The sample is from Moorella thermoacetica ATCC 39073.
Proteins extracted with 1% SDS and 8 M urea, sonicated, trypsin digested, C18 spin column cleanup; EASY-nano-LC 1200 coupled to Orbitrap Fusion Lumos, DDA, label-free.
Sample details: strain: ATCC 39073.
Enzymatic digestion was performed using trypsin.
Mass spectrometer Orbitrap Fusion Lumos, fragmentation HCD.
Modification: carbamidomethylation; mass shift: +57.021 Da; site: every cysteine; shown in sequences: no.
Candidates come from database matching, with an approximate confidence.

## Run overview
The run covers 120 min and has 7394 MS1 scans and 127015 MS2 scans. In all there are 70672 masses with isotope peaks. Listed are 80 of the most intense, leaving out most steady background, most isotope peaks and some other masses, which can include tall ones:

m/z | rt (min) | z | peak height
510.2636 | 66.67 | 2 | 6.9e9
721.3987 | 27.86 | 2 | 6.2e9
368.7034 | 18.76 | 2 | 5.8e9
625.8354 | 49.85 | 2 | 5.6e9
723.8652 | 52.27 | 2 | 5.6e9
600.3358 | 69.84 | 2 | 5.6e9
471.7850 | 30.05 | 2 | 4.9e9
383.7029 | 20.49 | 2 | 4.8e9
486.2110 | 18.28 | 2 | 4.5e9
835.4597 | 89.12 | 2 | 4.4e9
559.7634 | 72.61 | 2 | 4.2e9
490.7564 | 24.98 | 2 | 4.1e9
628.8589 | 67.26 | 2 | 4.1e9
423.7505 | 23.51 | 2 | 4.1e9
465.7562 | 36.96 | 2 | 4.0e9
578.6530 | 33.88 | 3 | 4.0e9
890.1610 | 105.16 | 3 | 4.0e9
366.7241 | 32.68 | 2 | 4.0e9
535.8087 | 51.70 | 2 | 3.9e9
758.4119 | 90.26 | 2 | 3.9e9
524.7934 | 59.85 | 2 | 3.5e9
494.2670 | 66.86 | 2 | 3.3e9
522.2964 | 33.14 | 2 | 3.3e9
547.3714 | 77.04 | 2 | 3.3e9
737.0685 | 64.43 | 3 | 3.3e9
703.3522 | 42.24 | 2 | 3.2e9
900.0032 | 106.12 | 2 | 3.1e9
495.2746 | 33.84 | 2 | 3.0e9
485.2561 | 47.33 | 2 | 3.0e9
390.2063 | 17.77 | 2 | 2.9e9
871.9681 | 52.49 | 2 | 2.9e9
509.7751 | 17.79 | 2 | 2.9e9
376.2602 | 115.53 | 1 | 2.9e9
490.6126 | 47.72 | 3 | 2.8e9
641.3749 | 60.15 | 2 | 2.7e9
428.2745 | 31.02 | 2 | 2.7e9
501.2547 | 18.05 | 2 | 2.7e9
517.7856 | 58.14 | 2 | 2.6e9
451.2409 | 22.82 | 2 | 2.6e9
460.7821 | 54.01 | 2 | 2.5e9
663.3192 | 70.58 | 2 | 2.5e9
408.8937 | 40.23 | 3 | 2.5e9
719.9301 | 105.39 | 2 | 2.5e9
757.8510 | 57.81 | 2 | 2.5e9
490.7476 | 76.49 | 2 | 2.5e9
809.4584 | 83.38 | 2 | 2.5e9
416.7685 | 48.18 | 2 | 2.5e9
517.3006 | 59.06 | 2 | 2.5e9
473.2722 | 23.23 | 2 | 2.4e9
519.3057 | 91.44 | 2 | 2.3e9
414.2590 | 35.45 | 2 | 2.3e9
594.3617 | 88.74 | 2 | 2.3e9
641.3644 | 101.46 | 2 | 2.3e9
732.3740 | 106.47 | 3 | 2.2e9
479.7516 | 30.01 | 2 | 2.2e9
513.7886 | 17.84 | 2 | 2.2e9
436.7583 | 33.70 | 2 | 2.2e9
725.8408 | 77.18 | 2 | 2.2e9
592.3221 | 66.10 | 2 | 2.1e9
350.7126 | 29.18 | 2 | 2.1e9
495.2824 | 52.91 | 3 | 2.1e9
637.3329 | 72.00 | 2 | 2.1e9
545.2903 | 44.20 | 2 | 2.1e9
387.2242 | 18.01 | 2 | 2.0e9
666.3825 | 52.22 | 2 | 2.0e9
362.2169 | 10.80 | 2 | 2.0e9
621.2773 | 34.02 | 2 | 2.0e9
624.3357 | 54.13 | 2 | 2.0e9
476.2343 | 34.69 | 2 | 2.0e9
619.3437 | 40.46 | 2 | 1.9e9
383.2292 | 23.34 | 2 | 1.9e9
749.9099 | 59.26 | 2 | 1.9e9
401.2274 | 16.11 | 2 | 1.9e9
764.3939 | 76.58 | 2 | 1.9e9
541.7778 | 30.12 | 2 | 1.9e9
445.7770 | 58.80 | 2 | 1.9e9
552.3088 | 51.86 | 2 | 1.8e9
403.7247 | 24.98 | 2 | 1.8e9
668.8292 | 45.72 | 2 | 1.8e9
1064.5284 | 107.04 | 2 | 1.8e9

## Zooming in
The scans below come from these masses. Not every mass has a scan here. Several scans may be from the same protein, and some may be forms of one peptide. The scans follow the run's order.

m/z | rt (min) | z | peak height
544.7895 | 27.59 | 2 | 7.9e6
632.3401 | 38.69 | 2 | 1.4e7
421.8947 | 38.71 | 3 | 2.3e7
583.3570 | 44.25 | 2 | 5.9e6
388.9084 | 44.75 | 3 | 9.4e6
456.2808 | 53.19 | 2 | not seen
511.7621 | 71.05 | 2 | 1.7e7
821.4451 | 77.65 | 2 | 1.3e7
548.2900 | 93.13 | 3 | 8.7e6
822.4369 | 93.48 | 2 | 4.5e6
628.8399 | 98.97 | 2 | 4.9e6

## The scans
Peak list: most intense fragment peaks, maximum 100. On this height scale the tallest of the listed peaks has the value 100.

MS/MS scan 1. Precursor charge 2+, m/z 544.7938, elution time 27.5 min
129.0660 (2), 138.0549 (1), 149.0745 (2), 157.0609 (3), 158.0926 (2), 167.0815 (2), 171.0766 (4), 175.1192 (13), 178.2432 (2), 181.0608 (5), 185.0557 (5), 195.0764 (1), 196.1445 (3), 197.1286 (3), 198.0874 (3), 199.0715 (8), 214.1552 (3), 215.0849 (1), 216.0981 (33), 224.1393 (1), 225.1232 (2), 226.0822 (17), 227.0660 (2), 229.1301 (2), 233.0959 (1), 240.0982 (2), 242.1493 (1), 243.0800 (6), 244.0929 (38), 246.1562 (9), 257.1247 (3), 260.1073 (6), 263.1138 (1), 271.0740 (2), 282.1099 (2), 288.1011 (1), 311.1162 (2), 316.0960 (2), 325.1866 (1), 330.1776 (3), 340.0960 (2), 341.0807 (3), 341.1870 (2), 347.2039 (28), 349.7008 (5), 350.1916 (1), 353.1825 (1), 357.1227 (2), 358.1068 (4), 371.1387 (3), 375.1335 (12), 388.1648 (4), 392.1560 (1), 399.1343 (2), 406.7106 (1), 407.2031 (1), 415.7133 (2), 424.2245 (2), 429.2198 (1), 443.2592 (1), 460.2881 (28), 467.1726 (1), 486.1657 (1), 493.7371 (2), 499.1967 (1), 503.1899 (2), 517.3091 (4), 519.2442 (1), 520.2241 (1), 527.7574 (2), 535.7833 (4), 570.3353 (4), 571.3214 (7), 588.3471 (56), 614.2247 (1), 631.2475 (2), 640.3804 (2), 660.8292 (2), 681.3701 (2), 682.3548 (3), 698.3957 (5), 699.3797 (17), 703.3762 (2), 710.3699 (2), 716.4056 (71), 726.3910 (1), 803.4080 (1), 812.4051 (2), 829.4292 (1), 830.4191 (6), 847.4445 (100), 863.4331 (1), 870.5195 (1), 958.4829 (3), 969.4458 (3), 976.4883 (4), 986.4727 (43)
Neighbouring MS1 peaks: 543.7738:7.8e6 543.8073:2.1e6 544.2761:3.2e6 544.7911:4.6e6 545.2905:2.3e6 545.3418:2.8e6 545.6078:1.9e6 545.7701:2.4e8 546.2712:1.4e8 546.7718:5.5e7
Peptide candidates:
- QLGSDAGLTAR, probability 90%
Annotated peaks: 158.0926 y1-NH3, 175.1192 y1, 214.1552 a2, 224.1393 b2-H2O, 225.1232 b2-NH3, 229.1301 y2-NH3, 242.1493 b2, 244.0929 internal-DAG, 246.1562 y2, 330.1776 y3-NH3, 347.2039 y3, 443.2592 y4-NH3, 460.2881 y4, 517.3091 y5, 535.7833 parent-H2O^2, 570.3353 y6-H2O, 571.3214 y6-NH3, 588.3471 y6, 703.3762 y7

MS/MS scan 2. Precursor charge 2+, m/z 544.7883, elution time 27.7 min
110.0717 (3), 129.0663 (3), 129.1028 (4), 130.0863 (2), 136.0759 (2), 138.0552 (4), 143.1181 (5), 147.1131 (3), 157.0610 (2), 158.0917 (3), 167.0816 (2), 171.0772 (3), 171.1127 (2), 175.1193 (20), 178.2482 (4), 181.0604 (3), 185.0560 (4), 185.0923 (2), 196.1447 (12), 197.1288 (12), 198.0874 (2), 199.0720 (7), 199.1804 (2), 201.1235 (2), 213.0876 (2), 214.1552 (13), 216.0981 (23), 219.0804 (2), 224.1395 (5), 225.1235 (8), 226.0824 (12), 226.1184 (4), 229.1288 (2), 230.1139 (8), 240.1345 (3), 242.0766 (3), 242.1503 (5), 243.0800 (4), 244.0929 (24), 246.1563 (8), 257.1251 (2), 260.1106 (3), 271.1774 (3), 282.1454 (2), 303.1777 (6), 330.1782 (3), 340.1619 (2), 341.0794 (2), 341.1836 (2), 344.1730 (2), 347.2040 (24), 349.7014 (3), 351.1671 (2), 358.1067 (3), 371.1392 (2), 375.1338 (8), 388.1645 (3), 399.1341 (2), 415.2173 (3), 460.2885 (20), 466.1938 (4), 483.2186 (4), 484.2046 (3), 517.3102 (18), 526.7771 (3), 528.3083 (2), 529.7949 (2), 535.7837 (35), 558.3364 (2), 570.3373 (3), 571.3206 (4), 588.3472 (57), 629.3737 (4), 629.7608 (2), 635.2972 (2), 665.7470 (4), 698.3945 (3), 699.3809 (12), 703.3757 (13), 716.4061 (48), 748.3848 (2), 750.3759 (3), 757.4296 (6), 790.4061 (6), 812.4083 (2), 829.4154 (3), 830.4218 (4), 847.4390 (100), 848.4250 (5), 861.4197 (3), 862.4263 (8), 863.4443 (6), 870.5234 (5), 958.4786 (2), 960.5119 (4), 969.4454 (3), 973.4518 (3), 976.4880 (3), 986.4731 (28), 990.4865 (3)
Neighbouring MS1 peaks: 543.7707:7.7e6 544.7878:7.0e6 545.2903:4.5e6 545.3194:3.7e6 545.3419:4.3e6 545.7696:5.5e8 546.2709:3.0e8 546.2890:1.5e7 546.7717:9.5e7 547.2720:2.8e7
The same precursor as scan 1 and at about the same time. The peaks in common include that scan's b2, y1, y2, y3, y4, y5, y6 and y7.
Peptide candidates:
- QLGSDAGLTAR, probability 99%
Annotated peaks: 129.0663 internal-AG, 143.1181 internal-LG-CO, 158.0917 y1-NH3, 171.1127 internal-LG, 175.1193 y1, 214.1552 a2, 224.1395 b2-H2O, 225.1235 b2-NH3, 229.1288 y2-NH3, 242.1503 b2, 244.0929 internal-DAG, 246.1563 y2, 271.1774 a3, 282.1454 b3-NH3, 330.1782 y3-NH3, 347.2040 y3, 460.2885 y4, 483.2186 b5-H2O, 484.2046 b5-NH3, 517.3102 y5, 535.7837 parent-H2O^2, 570.3373 y6-H2O, 571.3206 y6-NH3, 588.3472 y6, 703.3757 y7, 790.4061 y8, 829.4154 y9-H2O, 960.5119 y10

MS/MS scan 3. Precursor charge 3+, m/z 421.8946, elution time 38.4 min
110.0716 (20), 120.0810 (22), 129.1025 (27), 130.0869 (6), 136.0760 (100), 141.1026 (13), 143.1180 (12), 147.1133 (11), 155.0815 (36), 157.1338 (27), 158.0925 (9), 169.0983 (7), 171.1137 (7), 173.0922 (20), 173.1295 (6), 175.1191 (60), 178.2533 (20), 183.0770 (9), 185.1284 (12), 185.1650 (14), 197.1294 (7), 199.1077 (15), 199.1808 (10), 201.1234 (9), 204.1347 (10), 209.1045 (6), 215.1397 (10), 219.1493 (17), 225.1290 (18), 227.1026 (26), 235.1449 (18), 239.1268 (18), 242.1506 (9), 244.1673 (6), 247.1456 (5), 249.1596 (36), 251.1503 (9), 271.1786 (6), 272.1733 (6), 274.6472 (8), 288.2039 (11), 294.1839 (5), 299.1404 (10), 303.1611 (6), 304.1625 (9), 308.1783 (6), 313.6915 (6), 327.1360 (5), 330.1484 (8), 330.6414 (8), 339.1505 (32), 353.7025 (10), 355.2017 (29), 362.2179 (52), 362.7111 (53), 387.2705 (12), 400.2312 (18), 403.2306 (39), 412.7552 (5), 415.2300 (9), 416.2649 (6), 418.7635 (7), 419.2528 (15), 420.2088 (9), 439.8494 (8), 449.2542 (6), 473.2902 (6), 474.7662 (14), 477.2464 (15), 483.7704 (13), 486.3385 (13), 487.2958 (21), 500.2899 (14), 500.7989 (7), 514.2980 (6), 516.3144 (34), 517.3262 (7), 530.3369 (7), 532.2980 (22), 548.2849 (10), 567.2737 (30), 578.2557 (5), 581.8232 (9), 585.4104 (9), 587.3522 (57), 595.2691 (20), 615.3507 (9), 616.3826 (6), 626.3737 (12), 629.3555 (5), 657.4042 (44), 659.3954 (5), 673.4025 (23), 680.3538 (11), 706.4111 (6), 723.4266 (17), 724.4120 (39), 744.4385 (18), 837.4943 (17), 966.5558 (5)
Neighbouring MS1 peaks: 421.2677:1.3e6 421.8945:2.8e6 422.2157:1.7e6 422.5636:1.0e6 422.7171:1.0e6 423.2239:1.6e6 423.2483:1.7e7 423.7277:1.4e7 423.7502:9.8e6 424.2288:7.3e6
Peptide candidates:
- EAPELHALVER, probability 99%
Annotated peaks: 110.0716 immonium H, 158.0925 y1-NH3, 173.0922 a2, 175.1191 y1, 183.0770 b2-H2O, 294.1839 y5^2, 304.1625 y2, 353.7025 y6-H2O^2, 355.2017 y9^3, 362.7111 y6^2, 403.2306 y3, 419.2528 y7^2, 474.7662 y8-H2O^2, 477.2464 internal-PELH, 483.7704 y8^2, 516.3144 y4, 532.2980 y9^2, 548.2849 internal-PELHA, 587.3522 y5, 724.4120 y6, 837.4943 y7

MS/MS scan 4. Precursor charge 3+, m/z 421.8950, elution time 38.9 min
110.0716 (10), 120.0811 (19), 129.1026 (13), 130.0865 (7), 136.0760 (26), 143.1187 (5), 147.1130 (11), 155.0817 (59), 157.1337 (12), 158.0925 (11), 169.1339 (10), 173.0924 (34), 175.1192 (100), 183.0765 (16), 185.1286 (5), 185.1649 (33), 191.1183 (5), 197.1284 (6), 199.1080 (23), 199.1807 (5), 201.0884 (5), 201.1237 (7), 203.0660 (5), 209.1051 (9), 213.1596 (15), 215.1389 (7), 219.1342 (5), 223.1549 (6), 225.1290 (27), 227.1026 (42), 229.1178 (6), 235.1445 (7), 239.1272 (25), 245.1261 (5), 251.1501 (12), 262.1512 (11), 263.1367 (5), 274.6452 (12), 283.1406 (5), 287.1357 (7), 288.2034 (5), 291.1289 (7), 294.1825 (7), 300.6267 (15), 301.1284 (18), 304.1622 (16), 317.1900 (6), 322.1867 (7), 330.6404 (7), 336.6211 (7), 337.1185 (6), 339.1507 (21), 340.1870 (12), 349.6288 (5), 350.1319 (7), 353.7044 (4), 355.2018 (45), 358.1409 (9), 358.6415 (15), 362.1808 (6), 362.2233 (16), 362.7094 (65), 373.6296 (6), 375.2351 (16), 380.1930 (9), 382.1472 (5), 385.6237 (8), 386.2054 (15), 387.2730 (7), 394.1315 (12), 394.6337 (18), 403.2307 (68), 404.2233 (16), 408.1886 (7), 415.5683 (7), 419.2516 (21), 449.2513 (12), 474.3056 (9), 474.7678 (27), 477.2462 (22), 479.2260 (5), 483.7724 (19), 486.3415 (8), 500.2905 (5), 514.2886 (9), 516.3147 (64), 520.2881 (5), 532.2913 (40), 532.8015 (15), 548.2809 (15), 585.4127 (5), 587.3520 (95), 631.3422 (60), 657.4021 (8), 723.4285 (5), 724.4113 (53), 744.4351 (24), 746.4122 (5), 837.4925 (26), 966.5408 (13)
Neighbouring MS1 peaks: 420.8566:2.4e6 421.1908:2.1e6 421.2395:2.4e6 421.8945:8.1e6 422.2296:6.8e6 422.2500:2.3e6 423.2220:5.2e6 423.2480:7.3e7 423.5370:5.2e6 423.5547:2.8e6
The same precursor as scan 3. Shared peaks include scan 3's y5, y5^2, y6, y6^2, y7, y7^2, y8^2 and y9^3.
Peptide candidates:
- EAPELHALVER, probability 99%
Annotated peaks: 110.0716 immonium H, 157.1337 internal-AL-CO, 158.0925 y1-NH3, 173.0924 a2, 175.1192 y1, 183.0765 b2-H2O, 185.1286 internal-AL, 185.1649 internal-LV-CO, 199.1080 internal-PE-CO, 201.0884 b2, 201.1237 internal-VE-CO, 209.1051 internal-HA, 213.1596 internal-LV, 223.1549 internal-LH-CO, 227.1026 internal-PE, 229.1178 internal-VE, 251.1501 internal-LH, 287.1357 y2-NH3, 294.1825 y5^2, 304.1622 y2, 322.1867 internal-LHA, 340.1870 internal-PEL, 353.7044 y6-H2O^2, 355.2018 y9^3, 362.1808 internal-ELH-H2O, 362.7094 y6^2, 380.1930 internal-ELH, 386.2054 y3-NH3, 403.2307 y3, 419.2516 y7^2, 474.7678 y8-H2O^2, 477.2462 internal-PELH, 483.7724 y8^2, 516.3147 y4, 548.2809 internal-PELHA, 587.3520 y5, 724.4113 y6, 837.4925 y7, 966.5408 y8

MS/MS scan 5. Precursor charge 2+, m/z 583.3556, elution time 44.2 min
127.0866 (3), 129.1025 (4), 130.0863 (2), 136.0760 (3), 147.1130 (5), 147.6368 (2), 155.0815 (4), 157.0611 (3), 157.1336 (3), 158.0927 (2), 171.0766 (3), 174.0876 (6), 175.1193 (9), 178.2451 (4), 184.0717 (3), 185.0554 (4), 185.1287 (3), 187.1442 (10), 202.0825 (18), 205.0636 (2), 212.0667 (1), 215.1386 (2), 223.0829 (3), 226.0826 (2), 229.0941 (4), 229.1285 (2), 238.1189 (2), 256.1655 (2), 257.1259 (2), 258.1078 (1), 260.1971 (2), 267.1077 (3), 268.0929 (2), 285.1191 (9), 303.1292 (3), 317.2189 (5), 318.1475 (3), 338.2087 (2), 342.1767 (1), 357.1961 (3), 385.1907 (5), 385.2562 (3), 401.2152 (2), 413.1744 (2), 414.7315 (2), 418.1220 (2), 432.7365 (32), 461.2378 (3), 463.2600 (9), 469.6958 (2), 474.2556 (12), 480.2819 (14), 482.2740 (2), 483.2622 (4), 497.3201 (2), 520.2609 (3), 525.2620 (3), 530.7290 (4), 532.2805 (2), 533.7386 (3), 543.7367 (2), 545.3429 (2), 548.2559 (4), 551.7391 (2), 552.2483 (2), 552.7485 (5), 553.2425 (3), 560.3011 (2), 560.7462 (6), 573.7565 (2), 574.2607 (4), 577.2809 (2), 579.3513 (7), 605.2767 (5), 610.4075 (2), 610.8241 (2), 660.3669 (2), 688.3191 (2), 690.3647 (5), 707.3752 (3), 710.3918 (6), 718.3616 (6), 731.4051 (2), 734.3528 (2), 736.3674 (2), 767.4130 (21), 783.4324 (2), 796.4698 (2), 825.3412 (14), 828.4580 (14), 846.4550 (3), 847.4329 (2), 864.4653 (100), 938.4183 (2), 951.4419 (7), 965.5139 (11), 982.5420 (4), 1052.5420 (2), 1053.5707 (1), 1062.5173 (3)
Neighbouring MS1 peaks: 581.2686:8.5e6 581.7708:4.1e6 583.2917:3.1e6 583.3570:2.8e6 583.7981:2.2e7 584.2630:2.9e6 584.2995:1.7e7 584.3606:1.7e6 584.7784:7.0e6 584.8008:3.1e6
Peptide candidates:
- LAALADLPKPR with an M+1 precursor, probability 35%
Annotated peaks: 157.1336 a2, 158.0927 y1-NH3, 175.1193 y1, 185.1287 b2, 256.1655 b3, 497.3201 y4, 610.4075 y5, 796.4698 y7

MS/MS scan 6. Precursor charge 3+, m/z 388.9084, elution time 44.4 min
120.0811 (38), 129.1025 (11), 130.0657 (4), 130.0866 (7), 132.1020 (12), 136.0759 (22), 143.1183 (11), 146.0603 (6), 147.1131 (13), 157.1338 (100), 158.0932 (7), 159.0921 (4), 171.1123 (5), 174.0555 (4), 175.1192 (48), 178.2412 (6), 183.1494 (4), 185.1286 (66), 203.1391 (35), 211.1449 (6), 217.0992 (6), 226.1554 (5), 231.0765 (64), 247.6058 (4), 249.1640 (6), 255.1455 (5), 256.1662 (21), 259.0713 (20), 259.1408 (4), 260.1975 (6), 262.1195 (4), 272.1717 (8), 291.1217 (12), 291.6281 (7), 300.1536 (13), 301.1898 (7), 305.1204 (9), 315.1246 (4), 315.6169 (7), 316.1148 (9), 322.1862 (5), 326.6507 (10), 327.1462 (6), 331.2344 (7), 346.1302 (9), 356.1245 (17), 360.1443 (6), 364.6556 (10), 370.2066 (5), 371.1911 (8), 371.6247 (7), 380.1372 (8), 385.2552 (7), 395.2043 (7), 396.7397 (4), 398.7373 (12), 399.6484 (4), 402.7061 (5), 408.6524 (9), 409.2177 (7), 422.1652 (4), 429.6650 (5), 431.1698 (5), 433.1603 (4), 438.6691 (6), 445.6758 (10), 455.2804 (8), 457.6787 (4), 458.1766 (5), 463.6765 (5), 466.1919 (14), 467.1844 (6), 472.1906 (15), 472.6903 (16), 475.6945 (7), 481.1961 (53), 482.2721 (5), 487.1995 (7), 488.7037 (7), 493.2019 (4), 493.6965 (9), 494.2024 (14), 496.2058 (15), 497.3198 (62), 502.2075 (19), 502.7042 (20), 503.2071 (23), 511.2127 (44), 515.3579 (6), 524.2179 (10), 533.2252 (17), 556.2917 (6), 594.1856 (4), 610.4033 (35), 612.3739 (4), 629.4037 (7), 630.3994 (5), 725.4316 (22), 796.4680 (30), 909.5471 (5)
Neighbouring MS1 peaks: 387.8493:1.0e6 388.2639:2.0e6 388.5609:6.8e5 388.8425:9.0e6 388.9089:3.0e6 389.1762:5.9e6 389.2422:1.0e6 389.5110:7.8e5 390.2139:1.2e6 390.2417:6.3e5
Peptide candidates:
- LAALADLPKPR, probability 99%
Annotated peaks: 157.1338 a2, 158.0932 y1-NH3, 175.1192 y1, 185.1286 b2, 249.1640 y4^2, 255.1455 y2-NH3, 256.1662 b3, 272.1717 y2, 300.1536 internal-LAD, 371.1911 internal-ALAD, 398.7373 y7^2, 455.2804 y8^2, 497.3198 y4, 610.4033 y5, 725.4316 y6, 796.4680 y7, 909.5471 y8

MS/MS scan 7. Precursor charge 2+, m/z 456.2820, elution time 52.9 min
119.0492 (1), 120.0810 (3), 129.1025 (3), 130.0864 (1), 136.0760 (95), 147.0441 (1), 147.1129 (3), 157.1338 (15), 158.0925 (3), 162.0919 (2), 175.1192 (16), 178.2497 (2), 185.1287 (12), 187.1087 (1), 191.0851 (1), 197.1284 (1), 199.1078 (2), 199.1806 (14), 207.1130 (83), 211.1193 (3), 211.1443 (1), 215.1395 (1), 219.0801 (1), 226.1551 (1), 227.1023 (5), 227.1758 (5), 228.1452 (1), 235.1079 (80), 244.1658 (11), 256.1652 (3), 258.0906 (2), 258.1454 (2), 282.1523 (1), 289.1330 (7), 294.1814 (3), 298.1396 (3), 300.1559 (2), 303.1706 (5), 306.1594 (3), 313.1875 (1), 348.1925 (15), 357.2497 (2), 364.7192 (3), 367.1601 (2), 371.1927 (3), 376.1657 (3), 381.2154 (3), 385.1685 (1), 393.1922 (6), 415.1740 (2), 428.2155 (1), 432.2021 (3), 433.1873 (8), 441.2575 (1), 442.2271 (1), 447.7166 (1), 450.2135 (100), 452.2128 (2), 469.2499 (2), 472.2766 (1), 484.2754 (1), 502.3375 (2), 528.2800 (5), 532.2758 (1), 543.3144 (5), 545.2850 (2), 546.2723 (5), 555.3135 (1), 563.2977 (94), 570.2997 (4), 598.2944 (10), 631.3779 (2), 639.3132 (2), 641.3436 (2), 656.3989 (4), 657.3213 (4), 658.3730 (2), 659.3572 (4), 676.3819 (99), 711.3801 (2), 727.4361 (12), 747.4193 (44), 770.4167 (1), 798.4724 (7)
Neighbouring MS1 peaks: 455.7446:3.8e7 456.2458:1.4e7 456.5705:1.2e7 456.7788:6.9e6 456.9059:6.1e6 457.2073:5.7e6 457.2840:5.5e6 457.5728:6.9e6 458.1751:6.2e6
Relative to scan 6, the neutral mass is about 253.15 Da lighter. Recurring here: scan 6's b2 and b3. Shifted by that mass: that scan's y4 to 244.1658 (y2 here), y5 to 357.2497 (y3 here), y6 to 472.2766 (y4 here), y7 to 543.3144 (y5 here), y8 to 656.3989 (y6 here).
Peptide candidates:
- LAALADLPK, probability 90%
Annotated peaks: 129.1025 y1-H2O, 130.0864 y1-NH3, 147.1129 y1, 157.1338 a2, 185.1287 b2, 226.1551 y2-H2O, 244.1658 y2, 256.1652 b3, 357.2497 y3, 472.2766 y4, 543.3144 y5, 555.3135 b6, 656.3989 y6, 727.4361 y7, 798.4724 y8

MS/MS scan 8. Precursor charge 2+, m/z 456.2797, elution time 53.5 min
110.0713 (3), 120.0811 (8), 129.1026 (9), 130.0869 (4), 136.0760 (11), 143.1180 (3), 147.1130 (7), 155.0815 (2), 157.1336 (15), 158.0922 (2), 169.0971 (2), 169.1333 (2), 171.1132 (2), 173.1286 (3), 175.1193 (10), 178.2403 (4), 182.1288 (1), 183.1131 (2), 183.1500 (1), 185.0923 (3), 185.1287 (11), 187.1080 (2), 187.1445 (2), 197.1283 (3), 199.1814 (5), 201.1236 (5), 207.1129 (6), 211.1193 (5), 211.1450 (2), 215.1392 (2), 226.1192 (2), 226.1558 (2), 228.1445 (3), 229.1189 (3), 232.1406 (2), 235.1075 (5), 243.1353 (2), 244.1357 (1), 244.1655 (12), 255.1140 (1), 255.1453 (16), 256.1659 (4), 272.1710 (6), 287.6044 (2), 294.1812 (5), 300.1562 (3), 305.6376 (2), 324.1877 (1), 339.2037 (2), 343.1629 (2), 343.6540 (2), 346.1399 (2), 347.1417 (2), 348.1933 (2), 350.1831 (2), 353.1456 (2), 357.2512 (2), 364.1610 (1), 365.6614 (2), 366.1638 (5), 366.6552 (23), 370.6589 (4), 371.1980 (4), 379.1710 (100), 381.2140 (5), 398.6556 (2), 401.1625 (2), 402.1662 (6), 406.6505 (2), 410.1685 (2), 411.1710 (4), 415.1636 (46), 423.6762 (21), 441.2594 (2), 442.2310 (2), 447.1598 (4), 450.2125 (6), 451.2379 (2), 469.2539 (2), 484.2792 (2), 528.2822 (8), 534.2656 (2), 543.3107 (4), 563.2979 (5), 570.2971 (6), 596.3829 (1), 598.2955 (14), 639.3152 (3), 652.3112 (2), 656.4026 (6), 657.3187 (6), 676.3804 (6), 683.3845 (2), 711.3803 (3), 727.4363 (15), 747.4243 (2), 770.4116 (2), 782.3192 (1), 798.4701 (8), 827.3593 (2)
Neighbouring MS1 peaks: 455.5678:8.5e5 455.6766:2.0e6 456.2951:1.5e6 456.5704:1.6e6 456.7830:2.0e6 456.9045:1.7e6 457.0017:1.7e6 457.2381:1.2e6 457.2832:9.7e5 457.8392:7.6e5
The same precursor as scan 7. The peaks in common include that scan's b3, y1, y2, y3, y5, y6, y7 and y8.
Peptide candidates:
- LAALADLPK, probability 99%
Annotated peaks: 129.1026 y1-H2O, 130.0869 y1-NH3, 147.1130 y1, 157.1336 a2, 185.1287 b2, 226.1558 y2-H2O, 244.1655 y2, 256.1659 b3, 357.2512 y3, 543.3107 y5, 656.4026 y6, 727.4363 y7, 798.4701 y8

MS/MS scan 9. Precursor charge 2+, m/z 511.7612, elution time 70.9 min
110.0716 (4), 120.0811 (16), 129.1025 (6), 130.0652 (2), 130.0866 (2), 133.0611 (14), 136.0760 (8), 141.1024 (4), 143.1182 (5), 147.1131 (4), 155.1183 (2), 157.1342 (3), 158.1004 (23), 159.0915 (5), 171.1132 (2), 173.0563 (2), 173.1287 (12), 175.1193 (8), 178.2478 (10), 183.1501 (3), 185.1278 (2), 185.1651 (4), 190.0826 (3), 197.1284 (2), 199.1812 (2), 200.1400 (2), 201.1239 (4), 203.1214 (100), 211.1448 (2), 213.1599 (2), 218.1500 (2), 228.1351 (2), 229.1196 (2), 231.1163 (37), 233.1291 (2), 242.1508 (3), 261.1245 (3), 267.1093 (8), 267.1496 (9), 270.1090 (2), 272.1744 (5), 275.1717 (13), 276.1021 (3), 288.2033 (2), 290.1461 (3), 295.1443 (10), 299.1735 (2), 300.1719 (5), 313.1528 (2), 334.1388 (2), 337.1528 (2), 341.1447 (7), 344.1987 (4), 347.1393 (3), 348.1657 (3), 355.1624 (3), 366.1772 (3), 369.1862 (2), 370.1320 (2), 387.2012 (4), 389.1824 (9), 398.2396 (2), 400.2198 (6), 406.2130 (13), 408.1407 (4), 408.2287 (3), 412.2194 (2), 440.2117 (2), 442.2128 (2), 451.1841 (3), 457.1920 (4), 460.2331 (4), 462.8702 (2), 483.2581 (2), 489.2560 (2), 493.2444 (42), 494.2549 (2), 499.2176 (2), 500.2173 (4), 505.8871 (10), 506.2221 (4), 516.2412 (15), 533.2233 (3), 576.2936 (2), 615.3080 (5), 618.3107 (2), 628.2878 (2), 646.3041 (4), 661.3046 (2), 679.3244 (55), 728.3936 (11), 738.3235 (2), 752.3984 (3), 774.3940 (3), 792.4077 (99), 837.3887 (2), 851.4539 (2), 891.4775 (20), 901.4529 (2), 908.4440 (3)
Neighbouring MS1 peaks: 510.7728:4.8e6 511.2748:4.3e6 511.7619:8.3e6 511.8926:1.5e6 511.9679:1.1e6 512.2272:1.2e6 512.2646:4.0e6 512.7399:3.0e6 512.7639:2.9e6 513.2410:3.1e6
Peptide candidates:
- MVLWSMGAK, probability 99%
Annotated peaks: 129.1025 y1-H2O, 130.0866 y1-NH3, 147.1131 y1, 159.0915 immonium W, 185.1651 internal-VL-CO, 200.1400 y2-H2O, 201.1239 y2-NH3, 203.1214 a2, 213.1599 internal-VL, 218.1500 y2, 231.1163 b2, 272.1744 internal-LW-CO, 275.1717 y3, 276.1021 internal-SMG, 300.1719 internal-LW, 344.1987 b3, 347.1393 internal-SMGA, 387.2012 internal-LWS, 389.1824 y4-NH3, 406.2130 y4, 493.2444 y5, 679.3244 y6, 774.3940 y7-H2O, 792.4077 y7, 891.4775 y8

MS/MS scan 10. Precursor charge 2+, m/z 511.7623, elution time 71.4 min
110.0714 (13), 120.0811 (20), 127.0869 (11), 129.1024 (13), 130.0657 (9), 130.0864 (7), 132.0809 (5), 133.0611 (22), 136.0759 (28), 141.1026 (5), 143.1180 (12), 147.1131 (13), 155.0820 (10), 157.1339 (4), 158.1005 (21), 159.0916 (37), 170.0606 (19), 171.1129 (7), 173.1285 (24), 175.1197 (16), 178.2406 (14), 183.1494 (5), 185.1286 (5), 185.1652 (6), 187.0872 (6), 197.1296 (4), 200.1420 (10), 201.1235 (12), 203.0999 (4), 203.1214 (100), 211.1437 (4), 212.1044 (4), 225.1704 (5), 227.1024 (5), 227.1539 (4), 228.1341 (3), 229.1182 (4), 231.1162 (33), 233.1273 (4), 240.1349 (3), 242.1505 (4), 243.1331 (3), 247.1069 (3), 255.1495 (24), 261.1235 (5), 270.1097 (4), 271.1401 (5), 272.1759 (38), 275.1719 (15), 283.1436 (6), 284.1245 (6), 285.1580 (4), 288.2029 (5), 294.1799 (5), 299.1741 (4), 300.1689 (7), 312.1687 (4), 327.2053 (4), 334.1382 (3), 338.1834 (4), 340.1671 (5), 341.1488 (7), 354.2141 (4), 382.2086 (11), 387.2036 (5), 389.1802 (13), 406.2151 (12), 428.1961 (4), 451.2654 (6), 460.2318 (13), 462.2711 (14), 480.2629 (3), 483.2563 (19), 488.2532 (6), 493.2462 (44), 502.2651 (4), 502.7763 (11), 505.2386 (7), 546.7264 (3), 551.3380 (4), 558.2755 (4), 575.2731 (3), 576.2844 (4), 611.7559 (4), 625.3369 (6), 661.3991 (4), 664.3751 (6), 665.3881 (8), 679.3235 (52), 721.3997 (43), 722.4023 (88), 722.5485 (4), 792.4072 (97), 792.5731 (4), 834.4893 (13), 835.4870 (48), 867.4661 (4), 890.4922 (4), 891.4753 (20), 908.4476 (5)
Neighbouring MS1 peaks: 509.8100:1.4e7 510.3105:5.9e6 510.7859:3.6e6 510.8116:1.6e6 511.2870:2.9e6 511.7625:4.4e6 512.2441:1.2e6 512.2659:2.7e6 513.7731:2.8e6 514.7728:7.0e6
The same precursor as scan 9. Recurring here: that scan's b2, y1, y3, y4, y5, y6, y7 and y8.
Peptide candidates:
- MVLWSMGAK, probability 99%
Annotated peaks: 129.1024 y1-H2O, 130.0864 y1-NH3, 147.1131 y1, 159.0916 immonium W, 201.1235 y2-NH3, 203.1214 a2, 231.1162 b2, 275.1719 y3, 340.1671 y6^2, 387.2036 internal-LWS, 389.1802 y4-NH3, 406.2151 y4, 493.2462 y5, 679.3235 y6, 792.4072 y7, 891.4753 y8
Likely also present: WLGNVLYR, 2+, precursor 510.79. Ions: 175.1197 y1, 300.1689 b2, 338.1834 y2, 451.2654 y3, 664.3751 y5, 721.3997 y6, 834.4893 y7

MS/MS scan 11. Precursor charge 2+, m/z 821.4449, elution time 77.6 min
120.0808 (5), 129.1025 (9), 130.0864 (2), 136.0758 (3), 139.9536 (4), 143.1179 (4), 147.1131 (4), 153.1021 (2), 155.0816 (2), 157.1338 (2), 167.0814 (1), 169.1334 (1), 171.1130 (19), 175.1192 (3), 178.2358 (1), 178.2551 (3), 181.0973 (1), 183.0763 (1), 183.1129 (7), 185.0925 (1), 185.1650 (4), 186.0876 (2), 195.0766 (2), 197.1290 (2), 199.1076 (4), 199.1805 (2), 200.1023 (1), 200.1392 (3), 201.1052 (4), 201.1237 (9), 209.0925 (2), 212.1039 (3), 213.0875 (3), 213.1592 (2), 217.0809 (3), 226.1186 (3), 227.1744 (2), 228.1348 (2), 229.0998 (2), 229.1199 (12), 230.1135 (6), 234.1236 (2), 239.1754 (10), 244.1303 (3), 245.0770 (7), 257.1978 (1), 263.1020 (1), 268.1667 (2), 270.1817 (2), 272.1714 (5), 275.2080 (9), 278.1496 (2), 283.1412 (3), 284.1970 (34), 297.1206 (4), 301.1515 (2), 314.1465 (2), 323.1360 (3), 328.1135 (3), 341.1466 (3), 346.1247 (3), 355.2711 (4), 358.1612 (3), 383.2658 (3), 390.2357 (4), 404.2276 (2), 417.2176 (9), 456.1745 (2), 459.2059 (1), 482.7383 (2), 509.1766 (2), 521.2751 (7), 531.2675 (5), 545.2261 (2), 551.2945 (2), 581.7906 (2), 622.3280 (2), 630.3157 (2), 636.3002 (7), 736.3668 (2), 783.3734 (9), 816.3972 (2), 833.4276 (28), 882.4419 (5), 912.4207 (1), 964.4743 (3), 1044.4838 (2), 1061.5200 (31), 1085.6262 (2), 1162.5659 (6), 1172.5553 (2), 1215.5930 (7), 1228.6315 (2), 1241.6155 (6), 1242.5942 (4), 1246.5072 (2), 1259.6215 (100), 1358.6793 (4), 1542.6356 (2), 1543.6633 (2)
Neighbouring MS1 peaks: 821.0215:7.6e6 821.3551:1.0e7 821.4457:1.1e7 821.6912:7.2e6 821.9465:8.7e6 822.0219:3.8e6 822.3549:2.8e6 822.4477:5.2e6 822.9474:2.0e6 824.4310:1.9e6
Peptide candidates:
- VAIVPTPMPNAFATGR, probability 99%
Annotated peaks: 120.0808 immonium F, 143.1179 a2, 153.1021 b2-H2O, 169.1334 internal-VP-CO, 171.1130 b2, 175.1192 y1, 181.0973 internal-PT-H2O, 185.1650 internal-IV-CO, 186.0876 internal-NA, 197.1290 internal-VP, 199.1076 internal-PT, 201.1052 internal-PM-CO, 212.1039 internal-PN, 213.1592 internal-IV, 229.0998 internal-PM, 230.1135 internal-ATG, 283.1412 internal-PNA, 284.1970 b3, 355.2711 a4, 383.2658 b4, 404.2276 y4, 417.2176 y8^2, 482.7383 y9^2, 531.2675 y10^2, 551.2945 y5, 581.7906 y11^2, 622.3280 y6, 630.3157 y12^2, 816.3972 y8-NH3, 833.4276 y8, 964.4743 y9, 1061.5200 y10, 1162.5659 y11, 1241.6155 y12-H2O, 1242.5942 y12-NH3, 1259.6215 y12, 1358.6793 y13

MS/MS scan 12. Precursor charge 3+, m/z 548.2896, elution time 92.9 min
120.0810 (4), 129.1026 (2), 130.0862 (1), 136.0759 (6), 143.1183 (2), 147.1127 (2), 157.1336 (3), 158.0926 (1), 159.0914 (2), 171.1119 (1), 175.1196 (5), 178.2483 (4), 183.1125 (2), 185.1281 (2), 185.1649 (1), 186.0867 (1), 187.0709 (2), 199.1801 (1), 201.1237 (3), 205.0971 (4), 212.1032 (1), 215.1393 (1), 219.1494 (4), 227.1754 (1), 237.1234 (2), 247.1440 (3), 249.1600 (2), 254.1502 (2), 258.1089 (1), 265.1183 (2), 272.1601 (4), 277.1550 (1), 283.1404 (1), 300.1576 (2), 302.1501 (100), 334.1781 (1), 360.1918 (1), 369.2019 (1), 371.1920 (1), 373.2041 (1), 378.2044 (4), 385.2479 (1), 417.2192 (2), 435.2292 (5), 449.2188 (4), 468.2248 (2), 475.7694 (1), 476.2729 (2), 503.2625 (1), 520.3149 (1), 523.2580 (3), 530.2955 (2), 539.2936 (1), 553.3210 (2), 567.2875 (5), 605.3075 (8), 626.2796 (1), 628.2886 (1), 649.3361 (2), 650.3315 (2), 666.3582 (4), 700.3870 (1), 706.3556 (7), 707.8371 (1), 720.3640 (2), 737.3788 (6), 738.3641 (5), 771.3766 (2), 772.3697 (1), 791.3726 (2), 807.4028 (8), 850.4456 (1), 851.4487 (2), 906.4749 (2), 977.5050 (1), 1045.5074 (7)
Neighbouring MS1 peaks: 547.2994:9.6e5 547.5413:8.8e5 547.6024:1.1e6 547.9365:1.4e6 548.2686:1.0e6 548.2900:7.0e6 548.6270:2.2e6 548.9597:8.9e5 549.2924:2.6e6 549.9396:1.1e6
Peptide candidates:
- NPANAVVAVTTGLMER, probability 99%
Annotated peaks: 158.0926 y1-NH3, 175.1196 y1, 212.1032 b2, 283.1404 b3, 468.2248 b5, 539.2936 a6, 567.2875 b6, 605.3075 y5, 649.3361 b7-NH3, 666.3582 b7, 706.3556 y6, 720.3640 b8-NH3, 807.4028 y7, 906.4749 y8, 977.5050 y9

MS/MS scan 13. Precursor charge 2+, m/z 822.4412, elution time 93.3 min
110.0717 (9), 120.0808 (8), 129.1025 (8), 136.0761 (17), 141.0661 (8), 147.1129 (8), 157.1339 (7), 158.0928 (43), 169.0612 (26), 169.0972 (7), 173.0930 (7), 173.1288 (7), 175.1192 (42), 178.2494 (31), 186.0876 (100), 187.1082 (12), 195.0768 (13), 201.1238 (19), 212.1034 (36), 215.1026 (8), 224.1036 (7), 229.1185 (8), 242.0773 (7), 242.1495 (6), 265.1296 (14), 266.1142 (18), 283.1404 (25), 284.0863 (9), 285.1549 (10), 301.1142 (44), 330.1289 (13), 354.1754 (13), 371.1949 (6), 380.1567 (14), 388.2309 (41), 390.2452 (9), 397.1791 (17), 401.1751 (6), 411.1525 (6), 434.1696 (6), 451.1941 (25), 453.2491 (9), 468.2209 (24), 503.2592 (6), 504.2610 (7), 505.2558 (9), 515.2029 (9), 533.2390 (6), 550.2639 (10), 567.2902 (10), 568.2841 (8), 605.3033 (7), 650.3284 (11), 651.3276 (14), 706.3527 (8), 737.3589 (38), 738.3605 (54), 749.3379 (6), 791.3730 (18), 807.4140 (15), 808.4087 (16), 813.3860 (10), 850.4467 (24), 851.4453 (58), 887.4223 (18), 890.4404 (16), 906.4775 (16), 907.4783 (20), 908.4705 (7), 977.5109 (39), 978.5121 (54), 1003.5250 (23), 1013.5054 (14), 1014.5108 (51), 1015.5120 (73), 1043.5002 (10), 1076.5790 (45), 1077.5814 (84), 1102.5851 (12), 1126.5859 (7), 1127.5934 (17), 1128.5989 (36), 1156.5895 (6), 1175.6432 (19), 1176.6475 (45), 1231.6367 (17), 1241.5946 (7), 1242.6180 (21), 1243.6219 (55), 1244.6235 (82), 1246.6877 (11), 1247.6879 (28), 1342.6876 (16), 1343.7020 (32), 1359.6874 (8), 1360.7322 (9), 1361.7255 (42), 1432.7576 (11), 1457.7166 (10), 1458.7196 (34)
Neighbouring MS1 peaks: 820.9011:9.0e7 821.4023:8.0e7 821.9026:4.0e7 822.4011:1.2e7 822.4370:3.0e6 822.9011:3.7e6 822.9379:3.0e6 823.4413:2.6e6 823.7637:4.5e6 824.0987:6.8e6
Peptide candidates:
- NPANAVVAVTTGLMER with an M+1 precursor, probability 90%
Annotated peaks: 158.0928 y1-NH3, 175.1192 y1, 195.0768 b2-NH3, 212.1034 b2, 265.1296 b3-H2O, 266.1142 b3-NH3, 283.1404 b3, 285.1549 internal-NAV, 354.1754 internal-PANA, 380.1567 b4-NH3, 397.1791 b4, 451.1941 b5-NH3, 453.2491 internal-PANAV, 468.2209 b5, 550.2639 b6-NH3, 567.2902 b6, 605.3033 y5, 706.3527 y6, 807.4140 y7, 906.4775 y8, 907.4783 y8 isotope, 977.5109 y9, 978.5121 y9 isotope, 1076.5790 y10, 1077.5814 b12-H2O, 1175.6432 y11, 1176.6475 y11 isotope, 1246.6877 y12, 1247.6879 y12 isotope, 1343.7020 y13-NH3, 1360.7322 y13, 1361.7255 y13 isotope

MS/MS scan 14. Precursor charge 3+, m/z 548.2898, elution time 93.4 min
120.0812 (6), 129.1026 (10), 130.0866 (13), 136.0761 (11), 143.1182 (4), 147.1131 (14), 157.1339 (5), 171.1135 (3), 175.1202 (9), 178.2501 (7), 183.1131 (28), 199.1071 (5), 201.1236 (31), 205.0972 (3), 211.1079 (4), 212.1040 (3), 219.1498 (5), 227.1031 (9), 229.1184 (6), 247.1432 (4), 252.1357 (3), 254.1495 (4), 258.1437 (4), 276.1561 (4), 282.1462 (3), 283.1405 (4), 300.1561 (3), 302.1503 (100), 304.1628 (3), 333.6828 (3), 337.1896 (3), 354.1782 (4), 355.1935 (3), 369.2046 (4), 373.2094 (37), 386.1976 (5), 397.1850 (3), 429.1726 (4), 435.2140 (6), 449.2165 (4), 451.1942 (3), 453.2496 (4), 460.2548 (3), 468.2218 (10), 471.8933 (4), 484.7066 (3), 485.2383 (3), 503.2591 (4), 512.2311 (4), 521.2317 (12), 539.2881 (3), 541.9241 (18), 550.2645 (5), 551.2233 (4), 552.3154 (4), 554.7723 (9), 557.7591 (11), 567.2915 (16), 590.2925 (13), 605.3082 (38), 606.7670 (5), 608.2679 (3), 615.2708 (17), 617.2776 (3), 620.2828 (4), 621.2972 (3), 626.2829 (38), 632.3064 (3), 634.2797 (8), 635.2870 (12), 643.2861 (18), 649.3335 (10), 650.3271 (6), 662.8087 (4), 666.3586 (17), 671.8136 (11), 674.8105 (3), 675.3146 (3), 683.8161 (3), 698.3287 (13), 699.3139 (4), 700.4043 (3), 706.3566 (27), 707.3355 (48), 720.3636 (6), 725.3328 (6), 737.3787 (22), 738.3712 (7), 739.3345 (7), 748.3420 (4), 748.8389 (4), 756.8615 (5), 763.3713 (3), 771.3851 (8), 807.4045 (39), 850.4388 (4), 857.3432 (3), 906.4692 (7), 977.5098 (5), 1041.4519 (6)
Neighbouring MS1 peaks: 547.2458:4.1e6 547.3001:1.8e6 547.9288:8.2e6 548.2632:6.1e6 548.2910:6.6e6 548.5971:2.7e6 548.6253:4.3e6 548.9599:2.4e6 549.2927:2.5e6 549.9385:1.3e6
The same precursor as scan 12. Recurring here: scan 12's b6, b7, y1, y5, y6, y7, y8 and y9.
Peptide candidates:
- NPANAVVAVTTGLMER, probability 99%
Annotated peaks: 175.1202 y1, 212.1040 b2, 283.1405 b3, 304.1628 y2, 354.1782 internal-PANA, 373.2094 internal-AVTT, 397.1850 b4, 451.1942 b5-NH3, 453.2496 internal-PANAV, 468.2218 b5, 550.2645 b6-NH3, 552.3154 internal-PANAVV, 567.2915 b6, 605.3082 y5, 649.3335 b7-NH3, 666.3586 b7, 706.3566 y6, 720.3636 b8-NH3, 807.4045 y7, 906.4692 y8, 977.5098 y9

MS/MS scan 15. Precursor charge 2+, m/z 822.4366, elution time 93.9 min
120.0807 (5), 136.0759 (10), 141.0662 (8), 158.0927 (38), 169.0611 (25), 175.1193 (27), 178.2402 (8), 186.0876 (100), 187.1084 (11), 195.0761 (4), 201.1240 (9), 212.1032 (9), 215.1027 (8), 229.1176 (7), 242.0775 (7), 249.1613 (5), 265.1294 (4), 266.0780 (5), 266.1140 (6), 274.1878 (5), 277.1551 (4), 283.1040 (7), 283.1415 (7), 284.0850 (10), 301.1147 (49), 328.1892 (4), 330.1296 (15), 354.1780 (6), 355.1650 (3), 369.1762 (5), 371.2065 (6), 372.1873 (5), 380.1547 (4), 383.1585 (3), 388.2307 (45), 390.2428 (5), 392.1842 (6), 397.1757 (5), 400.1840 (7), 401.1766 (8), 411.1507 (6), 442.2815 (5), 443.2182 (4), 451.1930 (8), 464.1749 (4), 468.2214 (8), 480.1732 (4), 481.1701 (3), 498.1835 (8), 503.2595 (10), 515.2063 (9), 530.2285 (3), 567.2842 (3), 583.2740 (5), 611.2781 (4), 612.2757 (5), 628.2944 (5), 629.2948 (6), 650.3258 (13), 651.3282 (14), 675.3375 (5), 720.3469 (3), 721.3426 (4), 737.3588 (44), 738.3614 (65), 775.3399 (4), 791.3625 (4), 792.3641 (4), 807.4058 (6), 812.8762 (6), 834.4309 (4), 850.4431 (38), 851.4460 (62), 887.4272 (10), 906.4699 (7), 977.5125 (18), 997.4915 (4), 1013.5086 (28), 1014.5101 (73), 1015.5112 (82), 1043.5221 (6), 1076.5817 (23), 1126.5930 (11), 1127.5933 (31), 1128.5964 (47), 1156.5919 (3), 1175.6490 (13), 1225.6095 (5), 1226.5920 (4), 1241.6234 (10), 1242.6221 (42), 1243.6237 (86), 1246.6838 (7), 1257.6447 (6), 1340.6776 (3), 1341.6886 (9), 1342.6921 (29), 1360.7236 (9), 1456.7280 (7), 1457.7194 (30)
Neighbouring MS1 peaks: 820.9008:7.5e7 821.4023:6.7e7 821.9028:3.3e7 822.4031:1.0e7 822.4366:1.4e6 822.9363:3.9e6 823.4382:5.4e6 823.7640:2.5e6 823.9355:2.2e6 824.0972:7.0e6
Peptide candidates:
- NPANAVVAVTTGLMER with an M+1 precursor, probability 99%
Annotated peaks: 158.0927 y1-NH3, 175.1193 y1, 195.0761 b2-NH3, 212.1032 b2, 265.1294 b3-H2O, 266.1140 b3-NH3, 283.1415 b3, 380.1547 b4-NH3, 451.1930 b5-NH3, 468.2214 b5, 567.2842 b6, 807.4058 y7, 906.4699 y8, 977.5125 y9, 1076.5817 y10, 1175.6490 y11, 1246.6838 y12, 1360.7236 y13

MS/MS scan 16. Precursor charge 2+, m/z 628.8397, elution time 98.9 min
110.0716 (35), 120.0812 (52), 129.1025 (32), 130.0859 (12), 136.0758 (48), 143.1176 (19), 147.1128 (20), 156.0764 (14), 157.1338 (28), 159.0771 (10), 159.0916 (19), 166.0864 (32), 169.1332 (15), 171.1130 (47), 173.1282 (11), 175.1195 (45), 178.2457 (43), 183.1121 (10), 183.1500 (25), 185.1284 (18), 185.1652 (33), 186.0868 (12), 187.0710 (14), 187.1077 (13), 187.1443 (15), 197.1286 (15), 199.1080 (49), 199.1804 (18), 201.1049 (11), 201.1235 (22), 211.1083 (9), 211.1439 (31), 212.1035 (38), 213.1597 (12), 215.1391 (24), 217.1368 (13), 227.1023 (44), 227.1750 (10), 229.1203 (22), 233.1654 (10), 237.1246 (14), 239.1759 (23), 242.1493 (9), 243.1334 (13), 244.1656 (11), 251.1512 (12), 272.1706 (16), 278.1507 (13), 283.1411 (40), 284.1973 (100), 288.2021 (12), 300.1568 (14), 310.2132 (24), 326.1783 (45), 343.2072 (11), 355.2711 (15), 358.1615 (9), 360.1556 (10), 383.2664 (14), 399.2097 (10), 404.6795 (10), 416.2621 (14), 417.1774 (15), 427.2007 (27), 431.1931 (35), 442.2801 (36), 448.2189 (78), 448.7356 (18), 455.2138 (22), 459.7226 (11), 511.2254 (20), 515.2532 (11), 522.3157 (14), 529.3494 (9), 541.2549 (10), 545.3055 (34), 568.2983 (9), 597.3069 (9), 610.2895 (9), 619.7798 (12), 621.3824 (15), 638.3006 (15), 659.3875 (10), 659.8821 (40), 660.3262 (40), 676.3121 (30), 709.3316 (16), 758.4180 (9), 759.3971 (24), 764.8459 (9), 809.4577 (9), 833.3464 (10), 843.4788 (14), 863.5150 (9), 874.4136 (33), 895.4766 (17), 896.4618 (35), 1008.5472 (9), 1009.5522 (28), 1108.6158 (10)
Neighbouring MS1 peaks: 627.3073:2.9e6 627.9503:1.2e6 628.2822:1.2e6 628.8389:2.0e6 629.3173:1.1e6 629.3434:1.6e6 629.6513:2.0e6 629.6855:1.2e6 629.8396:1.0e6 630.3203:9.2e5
Relative to scan 11, this peptide measures about 385.21 Da lighter. Shared peaks include scan 11's b2, b3 and b4. Shifted by that mass: scan 11's y5 to 166.0864 (y1 here), y6 to 237.1246 (y2 here), y8 to 448.2189 (y4 here), y10 to 676.3121 (y6 here), y12 to 874.4136 (y8 here).
Peptide candidates:
- VAIVPTPMPNAF, probability 99%
Annotated peaks: 120.0812 immonium F, 143.1176 a2, 166.0864 y1, 171.1130 b2, 237.1246 y2, 283.1411 internal-PNA, 284.1973 b3, 310.2132 internal-IVP, 355.2711 a4, 383.2664 b4, 427.2007 internal-PTPM, 431.1931 y4-NH3, 448.2189 y4, 638.3006 internal-PTPMPN, 676.3121 y6, 809.4577 b8, 874.4136 y8

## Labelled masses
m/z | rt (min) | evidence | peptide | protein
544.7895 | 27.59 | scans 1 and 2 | QLGSDAGLTAR | htpX
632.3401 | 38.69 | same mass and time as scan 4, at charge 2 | EAPELHALVER | htpX
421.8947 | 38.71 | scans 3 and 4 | EAPELHALVER | htpX
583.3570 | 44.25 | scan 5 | LAALADLPKPR with an M+1 precursor (only a guess) | htpX, if the peptide is right
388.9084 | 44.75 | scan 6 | LAALADLPKPR | htpX
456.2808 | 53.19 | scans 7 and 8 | LAALADLPK | htpX
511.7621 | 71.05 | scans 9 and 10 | MVLWSMGAK | htpX
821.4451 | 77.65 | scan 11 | VAIVPTPMPNAFATGR | htpX
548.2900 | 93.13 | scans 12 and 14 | NPANAVVAVTTGLMER | htpX
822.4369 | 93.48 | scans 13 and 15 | NPANAVVAVTTGLMER with an M+1 precursor | htpX
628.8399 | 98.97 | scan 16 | VAIVPTPMPNAF | htpX

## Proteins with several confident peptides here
- Scans 1, 2, 3, 4, 6, 7, 8, 9, 10, 11, 12, 13, 14, 15 and 16: 8 peptides of Protease HtpX homolog (htpX, Q2RKK7). These scans cover residues 4-14, 61-69 and 75-128 of its 299 residues. Scan 5 may belong here too.